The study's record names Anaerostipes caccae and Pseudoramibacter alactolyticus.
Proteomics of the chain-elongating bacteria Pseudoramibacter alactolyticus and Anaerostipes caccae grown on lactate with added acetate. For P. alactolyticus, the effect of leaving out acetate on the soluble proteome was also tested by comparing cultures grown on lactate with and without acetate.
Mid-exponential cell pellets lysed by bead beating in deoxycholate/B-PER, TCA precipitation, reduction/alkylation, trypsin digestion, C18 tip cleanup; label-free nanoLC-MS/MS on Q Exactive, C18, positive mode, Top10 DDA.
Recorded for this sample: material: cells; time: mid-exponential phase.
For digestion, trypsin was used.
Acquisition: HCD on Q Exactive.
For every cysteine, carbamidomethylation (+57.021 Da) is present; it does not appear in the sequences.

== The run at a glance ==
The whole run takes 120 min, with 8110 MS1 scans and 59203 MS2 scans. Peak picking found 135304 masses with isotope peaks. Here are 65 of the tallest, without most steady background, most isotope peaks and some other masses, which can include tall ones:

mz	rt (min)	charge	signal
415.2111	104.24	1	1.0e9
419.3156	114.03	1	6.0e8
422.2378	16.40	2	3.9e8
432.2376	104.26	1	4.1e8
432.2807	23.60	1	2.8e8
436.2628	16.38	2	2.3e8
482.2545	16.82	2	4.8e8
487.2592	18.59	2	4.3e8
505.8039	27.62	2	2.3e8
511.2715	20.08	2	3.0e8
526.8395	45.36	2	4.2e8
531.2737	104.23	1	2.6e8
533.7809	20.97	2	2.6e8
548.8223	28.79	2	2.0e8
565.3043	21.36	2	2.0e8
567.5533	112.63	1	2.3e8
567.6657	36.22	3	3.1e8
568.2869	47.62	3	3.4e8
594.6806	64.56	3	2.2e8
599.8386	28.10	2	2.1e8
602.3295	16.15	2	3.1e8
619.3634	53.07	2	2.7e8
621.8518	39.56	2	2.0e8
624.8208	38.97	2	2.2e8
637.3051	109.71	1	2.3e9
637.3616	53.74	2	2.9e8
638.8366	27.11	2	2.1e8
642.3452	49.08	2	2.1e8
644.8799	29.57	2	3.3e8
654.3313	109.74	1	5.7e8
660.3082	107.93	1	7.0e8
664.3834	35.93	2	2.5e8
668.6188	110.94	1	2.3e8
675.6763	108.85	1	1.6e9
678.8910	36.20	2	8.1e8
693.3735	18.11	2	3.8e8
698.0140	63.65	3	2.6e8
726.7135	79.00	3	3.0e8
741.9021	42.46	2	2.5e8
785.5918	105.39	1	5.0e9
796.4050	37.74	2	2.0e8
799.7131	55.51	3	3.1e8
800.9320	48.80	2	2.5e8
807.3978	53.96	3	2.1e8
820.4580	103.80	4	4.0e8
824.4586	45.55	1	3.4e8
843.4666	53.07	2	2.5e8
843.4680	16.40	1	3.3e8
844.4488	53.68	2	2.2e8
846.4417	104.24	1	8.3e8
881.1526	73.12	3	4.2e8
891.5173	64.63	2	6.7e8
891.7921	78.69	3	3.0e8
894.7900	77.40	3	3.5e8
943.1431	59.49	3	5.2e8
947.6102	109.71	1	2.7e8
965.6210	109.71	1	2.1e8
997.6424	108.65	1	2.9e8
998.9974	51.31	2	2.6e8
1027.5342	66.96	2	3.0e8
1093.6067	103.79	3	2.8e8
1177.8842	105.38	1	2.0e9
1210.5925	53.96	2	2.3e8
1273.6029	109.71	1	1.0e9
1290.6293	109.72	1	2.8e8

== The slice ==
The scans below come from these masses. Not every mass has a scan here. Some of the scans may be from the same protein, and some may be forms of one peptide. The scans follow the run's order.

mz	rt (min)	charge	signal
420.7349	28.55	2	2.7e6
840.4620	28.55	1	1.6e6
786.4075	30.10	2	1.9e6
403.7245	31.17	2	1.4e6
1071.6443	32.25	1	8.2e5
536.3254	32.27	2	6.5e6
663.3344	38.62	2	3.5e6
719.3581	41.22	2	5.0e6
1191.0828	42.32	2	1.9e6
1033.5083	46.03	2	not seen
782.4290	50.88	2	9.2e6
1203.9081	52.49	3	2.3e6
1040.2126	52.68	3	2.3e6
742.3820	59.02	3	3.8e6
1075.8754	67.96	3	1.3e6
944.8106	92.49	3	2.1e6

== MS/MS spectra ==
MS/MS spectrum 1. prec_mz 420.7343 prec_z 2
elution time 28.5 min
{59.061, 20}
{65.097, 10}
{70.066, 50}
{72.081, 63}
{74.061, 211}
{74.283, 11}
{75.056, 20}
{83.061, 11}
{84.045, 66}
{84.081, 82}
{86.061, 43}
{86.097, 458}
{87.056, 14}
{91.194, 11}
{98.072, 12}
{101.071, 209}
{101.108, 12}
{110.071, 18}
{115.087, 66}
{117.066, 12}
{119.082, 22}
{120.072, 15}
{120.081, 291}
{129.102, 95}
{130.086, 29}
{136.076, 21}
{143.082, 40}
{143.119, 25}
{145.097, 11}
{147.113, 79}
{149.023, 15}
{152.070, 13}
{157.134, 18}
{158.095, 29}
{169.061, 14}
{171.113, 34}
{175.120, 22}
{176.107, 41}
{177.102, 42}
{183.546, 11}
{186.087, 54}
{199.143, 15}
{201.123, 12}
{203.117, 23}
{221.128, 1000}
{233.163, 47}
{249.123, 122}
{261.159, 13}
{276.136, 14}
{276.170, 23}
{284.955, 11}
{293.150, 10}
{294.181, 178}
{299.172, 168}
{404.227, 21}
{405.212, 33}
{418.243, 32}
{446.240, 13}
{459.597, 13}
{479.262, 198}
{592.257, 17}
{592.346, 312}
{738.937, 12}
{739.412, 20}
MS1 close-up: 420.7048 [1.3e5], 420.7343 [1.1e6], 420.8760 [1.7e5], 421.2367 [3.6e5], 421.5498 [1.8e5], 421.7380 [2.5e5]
Rank 1: TFLGQFK (prob. 85%) / another sequence or form (prob. 15%)
From: Ribulose bisphosphate carboxylase large chain, catalytic domain protein (HMP0721_2207, E6MJM2)
Explained peaks: a2 (221.13), imm(L/I) (86.10), y5 (592.35), imm(F) (120.08), a1 (74.06), imm(Q) (101.07), y4 (479.26), y2 (294.18), internal LGQ (299.17), b2 (249.12), y1-H2O (129.10), imm(K-NH3) (84.08), y1 (147.11), imm(Q-NH3) (84.05), internal GQ (186.09), internal FL-CO (233.16), internal LG (171.11), y3-NH3 (405.21), y1-NH3 (130.09), internal LG-CO (143.12), y2-H2O (276.17), y3-H2O (404.23), y6 (739.41), internal QF (276.14), internal FLGQ (446.24), internal FL (261.16), imm(K) (101.11)

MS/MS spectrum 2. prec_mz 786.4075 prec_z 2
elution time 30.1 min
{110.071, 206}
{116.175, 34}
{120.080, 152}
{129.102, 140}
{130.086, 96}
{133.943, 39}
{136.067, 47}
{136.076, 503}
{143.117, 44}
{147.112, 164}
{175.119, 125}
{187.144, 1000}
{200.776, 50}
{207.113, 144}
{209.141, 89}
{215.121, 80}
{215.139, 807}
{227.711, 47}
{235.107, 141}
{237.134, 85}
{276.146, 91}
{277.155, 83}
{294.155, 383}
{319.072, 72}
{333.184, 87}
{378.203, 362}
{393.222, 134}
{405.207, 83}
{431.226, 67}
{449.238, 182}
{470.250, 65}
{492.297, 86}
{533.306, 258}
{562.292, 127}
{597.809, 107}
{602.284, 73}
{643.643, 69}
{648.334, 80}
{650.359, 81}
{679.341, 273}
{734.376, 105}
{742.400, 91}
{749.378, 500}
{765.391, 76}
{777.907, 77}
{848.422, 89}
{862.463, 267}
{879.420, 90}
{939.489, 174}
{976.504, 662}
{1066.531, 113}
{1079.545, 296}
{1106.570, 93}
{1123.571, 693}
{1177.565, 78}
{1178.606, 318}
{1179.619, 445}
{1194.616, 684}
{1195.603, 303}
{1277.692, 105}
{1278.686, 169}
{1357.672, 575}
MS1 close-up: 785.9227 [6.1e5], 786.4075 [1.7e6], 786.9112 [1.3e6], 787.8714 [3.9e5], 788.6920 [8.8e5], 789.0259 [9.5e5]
Rank 1: TLYAFNITDRTEK (prob. 99%)
From: Ribulose bisphosphate carboxylase large chain, catalytic domain protein (HMP0721_2207, E6MJM2)
Explained peaks: a2 (187.14), b2 (215.14), y9 (1123.57), y10 (1194.62), y8 (976.50), y11 (1357.67), imm(Y) (136.08), y6 (749.38), b3 (378.20), b10 (1195.60), y11^2 (679.34), y7 (862.46), y4 (533.31), b4 (449.24), y1 (147.11), imm(F) (120.08), internal YA-CO (207.11), internal YA (235.11), y1-H2O (129.10), y9^2 (562.29), y10^2 (597.81), y1-NH3 (130.09), internal LY (277.16), y5 (648.33), b4-H2O (431.23)

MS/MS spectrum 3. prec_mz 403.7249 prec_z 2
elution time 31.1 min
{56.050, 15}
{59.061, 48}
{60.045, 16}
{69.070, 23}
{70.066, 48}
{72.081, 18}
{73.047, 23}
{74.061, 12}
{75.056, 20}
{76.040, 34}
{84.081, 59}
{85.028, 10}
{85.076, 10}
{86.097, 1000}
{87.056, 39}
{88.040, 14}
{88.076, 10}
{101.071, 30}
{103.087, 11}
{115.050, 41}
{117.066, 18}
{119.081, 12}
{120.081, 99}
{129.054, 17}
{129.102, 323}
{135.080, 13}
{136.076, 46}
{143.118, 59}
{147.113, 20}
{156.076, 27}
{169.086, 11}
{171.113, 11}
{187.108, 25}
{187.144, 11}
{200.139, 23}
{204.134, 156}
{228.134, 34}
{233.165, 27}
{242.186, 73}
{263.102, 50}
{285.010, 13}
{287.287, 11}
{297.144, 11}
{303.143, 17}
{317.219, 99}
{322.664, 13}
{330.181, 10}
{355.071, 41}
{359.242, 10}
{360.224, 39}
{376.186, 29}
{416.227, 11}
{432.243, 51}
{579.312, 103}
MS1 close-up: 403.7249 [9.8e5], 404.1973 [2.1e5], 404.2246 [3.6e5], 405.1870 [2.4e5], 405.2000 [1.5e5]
Rank 1: GGIFDLKG (prob. 99%)
From: Ribulose bisphosphate carboxylase large chain, catalytic domain protein (HMP0721_2207, E6MJM2)
Explained peaks: imm(L/I) (86.10), y2 (204.13), y5 (579.31), y3 (317.22), imm(F) (120.08), internal LK (242.19), imm(K-NH3) (84.08), internal GI-CO (143.12), y4 (432.24), internal FD (263.10), b2 (115.05), a2 (87.06), b3 (228.13), y1 (76.04), internal IFD (376.19), y2-NH3 (187.11), a3 (200.14), imm(D) (88.04), internal GI (171.11)

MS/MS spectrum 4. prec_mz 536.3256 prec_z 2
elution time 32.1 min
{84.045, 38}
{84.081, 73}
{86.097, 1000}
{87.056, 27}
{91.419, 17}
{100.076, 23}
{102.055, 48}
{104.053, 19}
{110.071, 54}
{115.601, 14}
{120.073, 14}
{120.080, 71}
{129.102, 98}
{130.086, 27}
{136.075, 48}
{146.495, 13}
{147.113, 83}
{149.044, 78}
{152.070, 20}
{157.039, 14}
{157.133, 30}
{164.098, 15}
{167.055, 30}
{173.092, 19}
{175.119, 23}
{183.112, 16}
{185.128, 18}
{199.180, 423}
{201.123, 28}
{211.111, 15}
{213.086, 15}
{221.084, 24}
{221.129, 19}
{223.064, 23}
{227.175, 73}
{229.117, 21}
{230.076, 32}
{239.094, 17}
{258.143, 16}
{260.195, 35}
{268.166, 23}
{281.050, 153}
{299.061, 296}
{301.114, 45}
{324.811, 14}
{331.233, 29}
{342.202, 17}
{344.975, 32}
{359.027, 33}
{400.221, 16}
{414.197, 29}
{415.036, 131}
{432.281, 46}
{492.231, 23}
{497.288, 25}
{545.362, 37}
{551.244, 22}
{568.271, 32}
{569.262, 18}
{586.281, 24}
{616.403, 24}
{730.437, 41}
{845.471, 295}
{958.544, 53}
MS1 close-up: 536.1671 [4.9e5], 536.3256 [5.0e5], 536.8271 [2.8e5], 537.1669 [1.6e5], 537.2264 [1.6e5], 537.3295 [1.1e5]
Rank 1: LIDNALTAIK (prob. 99%)
From: Ribulose bisphosphate carboxylase large chain, catalytic domain protein (HMP0721_2207, E6MJM2)
Explained peaks: imm(L/I) (86.10), a2 (199.18), y8 (845.47), y1-H2O (129.10), y1 (147.11), imm(K-NH3) (84.08), b2 (227.18), y9 (958.54), y4 (432.28), internal DNA (301.11), y7 (730.44), y5 (545.36), y2 (260.20), internal DN (230.08), internal AL-CO (157.13), internal IDNA (414.20), y3 (331.23), internal ID-CO (201.12), y1-NH3 (130.09), imm(N) (87.06), y6 (616.40), internal ID (229.12), internal TA (173.09), internal AL (185.13), b3 (342.20), internal NALT (400.22)

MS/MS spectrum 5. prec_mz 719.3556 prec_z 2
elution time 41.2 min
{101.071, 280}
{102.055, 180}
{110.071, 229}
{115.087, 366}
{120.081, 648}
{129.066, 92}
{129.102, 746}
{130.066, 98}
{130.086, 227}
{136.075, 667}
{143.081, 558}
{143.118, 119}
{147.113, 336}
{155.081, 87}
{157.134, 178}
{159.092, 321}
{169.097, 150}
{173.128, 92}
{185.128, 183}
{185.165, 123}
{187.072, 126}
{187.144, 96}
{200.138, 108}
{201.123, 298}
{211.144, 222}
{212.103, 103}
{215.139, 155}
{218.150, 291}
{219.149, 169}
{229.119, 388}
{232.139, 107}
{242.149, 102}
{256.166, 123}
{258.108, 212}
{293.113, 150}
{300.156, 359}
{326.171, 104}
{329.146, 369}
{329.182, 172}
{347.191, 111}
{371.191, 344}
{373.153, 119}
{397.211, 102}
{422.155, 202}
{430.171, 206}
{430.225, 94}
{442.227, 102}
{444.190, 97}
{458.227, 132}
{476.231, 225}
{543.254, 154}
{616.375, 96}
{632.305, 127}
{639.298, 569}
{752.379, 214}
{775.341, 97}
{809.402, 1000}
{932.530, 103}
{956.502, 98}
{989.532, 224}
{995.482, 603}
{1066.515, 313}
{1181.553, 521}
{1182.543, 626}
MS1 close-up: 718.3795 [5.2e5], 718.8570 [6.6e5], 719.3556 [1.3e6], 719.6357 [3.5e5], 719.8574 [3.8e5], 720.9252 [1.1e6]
Rank 1: AAIDAWGIYEEAK as its M+1 isotope (prob. 99%)
From: Ribulose bisphosphate carboxylase large chain, catalytic domain protein (HMP0721_2207, E6MJM2)
Explained peaks: y7 (809.40), y1-H2O (129.10), imm(Y) (136.08), y8 (995.48), y5 (639.30), b2 (143.08), y10 (1181.55), internal ID (229.12), a2 (115.09), internal AID (300.16), b4 (371.19), y1 (147.11), imm(W) (159.09), y9 (1066.52), y2-NH3 (201.12), y2 (218.15), y1-NH3 (130.09), y4 (476.23), y6 (752.38), internal DAWG (430.17), internal YEE (422.16), internal AI (185.13), imm(E) (102.06), internal AI-CO (157.13), y3-H2O (329.18), internal YE (293.11), y4-H2O (458.23), internal DA (187.07), b3 (256.17), internal DAW (373.15), y3 (347.19), y2-H2O (200.14), b5 (442.23)

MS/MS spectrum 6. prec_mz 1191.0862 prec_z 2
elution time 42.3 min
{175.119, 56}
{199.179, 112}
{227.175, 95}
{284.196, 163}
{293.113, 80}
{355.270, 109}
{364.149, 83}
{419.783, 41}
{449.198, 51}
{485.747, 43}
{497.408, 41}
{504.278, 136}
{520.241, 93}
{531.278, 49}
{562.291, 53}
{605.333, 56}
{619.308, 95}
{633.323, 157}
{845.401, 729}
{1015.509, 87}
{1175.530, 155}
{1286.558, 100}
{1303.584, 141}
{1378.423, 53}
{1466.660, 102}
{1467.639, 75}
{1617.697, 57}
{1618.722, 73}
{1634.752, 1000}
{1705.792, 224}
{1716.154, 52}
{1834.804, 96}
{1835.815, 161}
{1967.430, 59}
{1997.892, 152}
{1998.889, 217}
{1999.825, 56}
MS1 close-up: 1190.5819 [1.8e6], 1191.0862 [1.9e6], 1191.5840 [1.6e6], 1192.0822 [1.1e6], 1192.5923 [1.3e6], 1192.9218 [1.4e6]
Rank 1: IIGVYEAPAYQCGIPEDVTER as its M+1 isotope (prob. 99%)
From: Ribulose bisphosphate carboxylase large chain, catalytic domain protein (HMP0721_2207, E6MJM2)
Explained peaks: y14 (1634.75), y7 (845.40), y15 (1705.79), y17+i (1998.89), b3 (284.20), y16+i (1835.82), y10 (1175.53), y17 (1997.89), y11 (1303.58), y4 (504.28), a2 (199.18), y12 (1466.66), y11-NH3 (1286.56), y16 (1834.80), b2 (227.18), y5 (619.31), y9 (1015.51), internal YEA (364.15), internal YE (293.11), y1 (175.12)

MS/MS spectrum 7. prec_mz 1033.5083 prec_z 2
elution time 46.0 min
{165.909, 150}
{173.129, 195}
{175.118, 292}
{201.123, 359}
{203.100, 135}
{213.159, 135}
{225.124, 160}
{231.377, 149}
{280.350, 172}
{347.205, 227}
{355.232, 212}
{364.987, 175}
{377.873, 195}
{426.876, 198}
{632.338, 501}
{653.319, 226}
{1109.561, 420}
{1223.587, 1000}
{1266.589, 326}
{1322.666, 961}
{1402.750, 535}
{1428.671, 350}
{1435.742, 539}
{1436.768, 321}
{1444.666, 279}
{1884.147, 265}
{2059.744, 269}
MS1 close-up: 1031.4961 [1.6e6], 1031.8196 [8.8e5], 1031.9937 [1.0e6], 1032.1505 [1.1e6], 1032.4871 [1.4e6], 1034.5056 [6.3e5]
Rank 1: N[Deamidated]GANCLLVNYNTVGLDATR (prob. 35%) / NGANCLLVNYNTVGLDATR as its M+1 isotope (prob. 35%) / NGAN[Deamidated]CLLVNYNTVGLDATR (prob. 15%)
From: Ribulose bisphosphate carboxylase large chain, catalytic domain protein (HMP0721_2207, E6MJM2)
Explained peaks (top candidate): y11 (1223.59), y12 (1322.67), y13 (1435.74), y6 (632.34), y10 (1109.56), internal TV (201.12), y1 (175.12), y3 (347.21), y12-NH3^2 (653.32), internal TV-CO (173.13), internal LV (213.16)

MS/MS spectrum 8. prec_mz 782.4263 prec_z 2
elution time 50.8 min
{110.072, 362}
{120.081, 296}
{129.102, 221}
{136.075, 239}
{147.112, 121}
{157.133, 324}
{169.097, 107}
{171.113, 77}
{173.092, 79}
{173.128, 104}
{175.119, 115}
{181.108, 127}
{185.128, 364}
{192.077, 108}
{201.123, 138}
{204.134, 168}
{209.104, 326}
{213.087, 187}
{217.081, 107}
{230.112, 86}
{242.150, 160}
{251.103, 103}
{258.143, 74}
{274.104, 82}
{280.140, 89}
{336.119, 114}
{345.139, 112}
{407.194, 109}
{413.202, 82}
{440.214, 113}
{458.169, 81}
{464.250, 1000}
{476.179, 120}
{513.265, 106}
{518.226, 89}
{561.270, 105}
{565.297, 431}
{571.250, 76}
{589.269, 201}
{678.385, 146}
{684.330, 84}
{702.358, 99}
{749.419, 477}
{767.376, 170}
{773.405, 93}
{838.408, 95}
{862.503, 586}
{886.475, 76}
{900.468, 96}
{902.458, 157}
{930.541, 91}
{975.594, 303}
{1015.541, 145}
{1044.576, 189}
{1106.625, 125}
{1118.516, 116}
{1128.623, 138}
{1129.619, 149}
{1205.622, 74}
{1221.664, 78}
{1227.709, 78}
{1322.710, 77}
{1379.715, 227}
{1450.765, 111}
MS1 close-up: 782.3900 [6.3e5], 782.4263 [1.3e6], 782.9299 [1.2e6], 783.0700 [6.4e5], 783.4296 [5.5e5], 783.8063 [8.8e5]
Rank 1: IAGTDMIIALTPYGK (prob. 99%)
From: Ribulose bisphosphate carboxylase large chain, catalytic domain protein (HMP0721_2207, E6MJM2)
Explained peaks: y4 (464.25), y8 (862.50), y7 (749.42), y5 (565.30), b2 (185.13), a2 (157.13), y9 (975.59), imm(Y) (136.08), y13 (1379.72), y1-H2O (129.10), b6 (589.27), y2 (204.13), b3 (242.15), y6 (678.39), y10 (1106.63), y1 (147.11), b5-H2O (440.21), internal AGTD (345.14), y14 (1450.77), internal TD (217.08), a6 (561.27), b7 (702.36), internal AGT (230.11), b7-H2O (684.33), internal GTD (274.10), y11 (1221.66), y12 (1322.71), b6-H2O (571.25), b9 (886.48)

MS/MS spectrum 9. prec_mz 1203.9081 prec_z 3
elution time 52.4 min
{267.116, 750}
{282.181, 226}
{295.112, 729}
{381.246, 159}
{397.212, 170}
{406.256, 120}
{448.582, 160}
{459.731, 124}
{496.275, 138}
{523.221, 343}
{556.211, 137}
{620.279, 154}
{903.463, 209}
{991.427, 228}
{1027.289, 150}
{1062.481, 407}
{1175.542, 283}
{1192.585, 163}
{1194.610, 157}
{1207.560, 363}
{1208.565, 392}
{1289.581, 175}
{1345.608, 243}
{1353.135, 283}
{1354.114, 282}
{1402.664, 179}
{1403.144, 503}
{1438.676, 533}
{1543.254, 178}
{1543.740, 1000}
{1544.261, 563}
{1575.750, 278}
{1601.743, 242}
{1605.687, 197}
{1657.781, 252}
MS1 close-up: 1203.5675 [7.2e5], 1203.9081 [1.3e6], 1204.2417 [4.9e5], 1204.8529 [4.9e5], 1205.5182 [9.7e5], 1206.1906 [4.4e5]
Rank 1: MYIDPIAVQYPENLRDDHYVIATYYCATGR as its M+2 isotope (prob. 80%) / another sequence or form (prob. 20%)
From: Ribulose bisphosphate carboxylase large chain, catalytic domain protein (HMP0721_2207, E6MJM2), if the peptide is right
Explained peaks: a2 (267.12), b2 (295.11), y9 (1062.48), b20-NH3^2 (1208.57), y20^2 (1207.56), b4 (523.22), y10 (1175.54), y22^2 (1353.14), y8 (991.43), internal PIA (282.18), b8 (903.46), y23^2 (1402.66), y26^2 (1543.25), internal DPIA (397.21), b10 (1194.61), b5 (620.28)

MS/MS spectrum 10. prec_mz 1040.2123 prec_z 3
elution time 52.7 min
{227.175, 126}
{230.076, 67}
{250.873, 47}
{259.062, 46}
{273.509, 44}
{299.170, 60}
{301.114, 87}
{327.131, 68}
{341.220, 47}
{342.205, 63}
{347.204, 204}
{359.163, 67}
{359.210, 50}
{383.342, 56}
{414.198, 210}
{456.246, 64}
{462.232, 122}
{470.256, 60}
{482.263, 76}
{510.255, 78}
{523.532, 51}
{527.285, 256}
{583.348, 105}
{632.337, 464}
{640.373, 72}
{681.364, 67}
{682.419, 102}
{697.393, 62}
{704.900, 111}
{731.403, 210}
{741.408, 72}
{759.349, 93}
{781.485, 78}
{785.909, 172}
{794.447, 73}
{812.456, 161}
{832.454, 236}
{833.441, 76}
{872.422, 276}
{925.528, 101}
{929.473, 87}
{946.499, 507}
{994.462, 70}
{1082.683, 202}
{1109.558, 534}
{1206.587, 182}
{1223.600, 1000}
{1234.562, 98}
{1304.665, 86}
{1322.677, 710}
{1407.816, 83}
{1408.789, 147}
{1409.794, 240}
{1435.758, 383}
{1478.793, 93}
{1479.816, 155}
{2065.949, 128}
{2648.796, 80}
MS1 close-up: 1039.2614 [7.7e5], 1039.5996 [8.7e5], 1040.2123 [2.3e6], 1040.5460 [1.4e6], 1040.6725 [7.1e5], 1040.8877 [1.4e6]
Rank 1: LIDNALTAIKN[Deamidated]GANCLLVNYNTVGLDATR (prob. 75%) / LIDNALTAIKNGAN[Deamidated]CLLVNYNTVGLDATR (prob. 10%)
From: Ribulose bisphosphate carboxylase large chain, catalytic domain protein (HMP0721_2207, E6MJM2)
Explained peaks (top candidate): y11 (1223.60), y12 (1322.68), y10 (1109.56), y9 (946.50), y6 (632.34), y13 (1435.76), b5 (527.29), y8 (832.45), y7 (731.40), internal IDNA (414.20), y3 (347.20), y11-NH3 (1206.59), b15^2 (785.91), b8 (812.46), b2 (227.18), y4 (462.23), b9 (925.53), y9-NH3 (929.47), internal DNA (301.11), y12-H2O (1304.67), b5-NH3 (510.26), b16-H2O^2 (833.44), b8-H2O (794.45), b6 (640.37), b7 (741.41), internal DN (230.08), b4 (456.25), b3 (342.21), internal NAL (299.17)

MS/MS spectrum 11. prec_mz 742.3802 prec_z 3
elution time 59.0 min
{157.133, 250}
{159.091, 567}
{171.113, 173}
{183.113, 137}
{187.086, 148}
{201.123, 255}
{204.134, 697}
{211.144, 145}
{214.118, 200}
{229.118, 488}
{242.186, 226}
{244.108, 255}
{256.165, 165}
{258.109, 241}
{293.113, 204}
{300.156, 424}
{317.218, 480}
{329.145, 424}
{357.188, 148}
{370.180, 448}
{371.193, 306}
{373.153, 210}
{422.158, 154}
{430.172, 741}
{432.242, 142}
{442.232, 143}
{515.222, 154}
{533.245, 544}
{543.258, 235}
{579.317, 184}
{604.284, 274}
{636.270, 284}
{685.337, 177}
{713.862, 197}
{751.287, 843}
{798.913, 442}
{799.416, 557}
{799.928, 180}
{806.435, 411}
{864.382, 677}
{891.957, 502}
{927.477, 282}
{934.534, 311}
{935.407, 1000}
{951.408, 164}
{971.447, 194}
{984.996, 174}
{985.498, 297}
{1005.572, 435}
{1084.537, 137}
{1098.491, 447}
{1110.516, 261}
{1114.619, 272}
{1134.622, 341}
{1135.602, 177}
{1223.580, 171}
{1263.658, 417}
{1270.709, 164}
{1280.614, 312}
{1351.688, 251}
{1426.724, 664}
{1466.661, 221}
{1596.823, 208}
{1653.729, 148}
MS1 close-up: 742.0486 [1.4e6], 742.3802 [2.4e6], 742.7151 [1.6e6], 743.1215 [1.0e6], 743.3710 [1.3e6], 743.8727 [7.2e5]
Rank 1: AAIDAWGIYEEAKGGIFDLKG as its M+1 isotope (prob. 99%)
From: Ribulose bisphosphate carboxylase large chain, catalytic domain protein (HMP0721_2207, E6MJM2)
Explained peaks: internal DAWG (430.17), y2 (204.13), y13 (1426.72), imm(W) (159.09), y15^2+i (799.42), y16^2 (891.96), y3 (317.22), y15^2 (798.91), y10 (1005.57), internal AID (300.16), y12 (1263.66), y8 (806.44), y11 (1134.62), y9 (934.53), b4 (371.19), y18^2+i (985.50), y17^2 (927.48), internal DAW (373.15), y15 (1596.82), y13^2 (713.86), y5 (579.32), b7 (685.34), y18^2 (985.00), b3 (256.17), internal YEE (422.16), b5 (442.23), y4 (432.24)

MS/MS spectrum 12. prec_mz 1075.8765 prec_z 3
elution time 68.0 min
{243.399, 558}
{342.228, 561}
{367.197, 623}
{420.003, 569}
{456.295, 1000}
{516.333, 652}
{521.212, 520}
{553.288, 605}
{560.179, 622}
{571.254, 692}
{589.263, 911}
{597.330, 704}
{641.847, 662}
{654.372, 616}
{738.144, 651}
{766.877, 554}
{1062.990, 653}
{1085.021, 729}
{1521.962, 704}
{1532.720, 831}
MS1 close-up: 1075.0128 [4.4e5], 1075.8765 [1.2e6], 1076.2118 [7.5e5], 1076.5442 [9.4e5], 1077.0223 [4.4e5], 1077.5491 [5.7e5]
Rank 1: IAGTDMIIALTPYGKFPMQM[Oxidation]DTFISVGYK as its M+1 isotope (prob. 40%) / IAGTDMIIALTPYGKFPM[Oxidation]QMDTFISVGYK as its M+1 isotope (prob. 15%) / another sequence or form (prob. 45%)
From: Ribulose bisphosphate carboxylase large chain, catalytic domain protein (HMP0721_2207, E6MJM2), if the peptide is right
Explained peaks (top candidate): b6 (589.26), y13 (1532.72), b6-H2O (571.25), y18^2 (1062.99), y3 (367.20), y5 (553.29)

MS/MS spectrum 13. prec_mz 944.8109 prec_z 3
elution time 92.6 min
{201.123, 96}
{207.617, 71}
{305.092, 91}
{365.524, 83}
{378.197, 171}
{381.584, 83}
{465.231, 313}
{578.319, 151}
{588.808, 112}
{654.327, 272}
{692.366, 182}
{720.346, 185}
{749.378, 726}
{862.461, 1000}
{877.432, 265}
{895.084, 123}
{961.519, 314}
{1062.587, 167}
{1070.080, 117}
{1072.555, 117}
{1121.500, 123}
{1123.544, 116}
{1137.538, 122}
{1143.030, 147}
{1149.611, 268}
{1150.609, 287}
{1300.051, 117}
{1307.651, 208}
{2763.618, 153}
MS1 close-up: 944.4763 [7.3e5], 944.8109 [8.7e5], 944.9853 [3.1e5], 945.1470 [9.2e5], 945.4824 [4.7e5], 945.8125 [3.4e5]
Rank 1: VAFPATNFGPSFAMMLSTVIGNISSSGK as its M+1 isotope (prob. 90%)
From: Ribulose bisphosphate carboxylase large chain, catalytic domain protein (HMP0721_2207, E6MJM2)
Explained peaks: y9 (862.46), y8 (749.38), y10 (961.52), y5 (465.23), y12+i (1150.61), y12 (1149.61), b13 (1307.65), y7 (692.37), y4 (378.20), y11 (1062.59), y6 (578.32), internal LS (201.12)

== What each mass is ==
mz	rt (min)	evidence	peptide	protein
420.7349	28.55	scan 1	TFLGQFK	Ribulose bisphosphate carboxylase large chain, catalytic domain protein (E6MJM2)
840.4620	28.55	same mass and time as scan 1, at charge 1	TFLGQFK	Ribulose bisphosphate carboxylase large chain, catalytic domain protein (E6MJM2)
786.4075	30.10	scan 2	TLYAFNITDRTEK	Ribulose bisphosphate carboxylase large chain, catalytic domain protein (E6MJM2)
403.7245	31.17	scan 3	GGIFDLKG	Ribulose bisphosphate carboxylase large chain, catalytic domain protein (E6MJM2)
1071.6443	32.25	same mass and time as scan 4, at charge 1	LIDNALTAIK	Ribulose bisphosphate carboxylase large chain, catalytic domain protein (E6MJM2)
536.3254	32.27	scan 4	LIDNALTAIK	Ribulose bisphosphate carboxylase large chain, catalytic domain protein (E6MJM2)
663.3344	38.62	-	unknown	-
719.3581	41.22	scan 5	AAIDAWGIYEEAK as its M+1 isotope	Ribulose bisphosphate carboxylase large chain, catalytic domain protein (E6MJM2)
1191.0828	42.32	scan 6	IIGVYEAPAYQCGIPEDVTER as its M+1 isotope	Ribulose bisphosphate carboxylase large chain, catalytic domain protein (E6MJM2)
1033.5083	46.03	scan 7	N[Deamidated]GANCLLVNYNTVGLDATR (uncertain)	Ribulose bisphosphate carboxylase large chain, catalytic domain protein (E6MJM2)
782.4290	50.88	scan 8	IAGTDMIIALTPYGK	Ribulose bisphosphate carboxylase large chain, catalytic domain protein (E6MJM2)
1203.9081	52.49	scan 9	MYIDPIAVQYPENLRDDHYVIATYYCATGR as its M+2 isotope (uncertain)	Ribulose bisphosphate carboxylase large chain, catalytic domain protein (E6MJM2), if the peptide is right
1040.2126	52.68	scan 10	LIDNALTAIKN[Deamidated]GANCLLVNYNTVGLDATR (uncertain)	Ribulose bisphosphate carboxylase large chain, catalytic domain protein (E6MJM2)
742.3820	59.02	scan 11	AAIDAWGIYEEAKGGIFDLKG as its M+1 isotope	Ribulose bisphosphate carboxylase large chain, catalytic domain protein (E6MJM2)
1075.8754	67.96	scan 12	IAGTDMIIALTPYGKFPMQM[Oxidation]DTFISVGYK as its M+1 isotope (only a guess)	Ribulose bisphosphate carboxylase large chain, catalytic domain protein (E6MJM2), if the peptide is right
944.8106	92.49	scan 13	VAFPATNFGPSFAMMLSTVIGNISSSGK as its M+1 isotope	Ribulose bisphosphate carboxylase large chain, catalytic domain protein (E6MJM2)

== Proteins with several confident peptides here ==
- Scans 1, 2, 3, 4, 5, 6, 7, 8, 10, 11 and 13: 11 peptides of Ribulose bisphosphate carboxylase large chain, catalytic domain protein (HMP0721_2207, E6MJM2). These scans cover residues 68-88, 94-121, 132-138, 225-266, 308-322 and 420-440 of its 440 residues. Scans 9 and 12 may belong here too.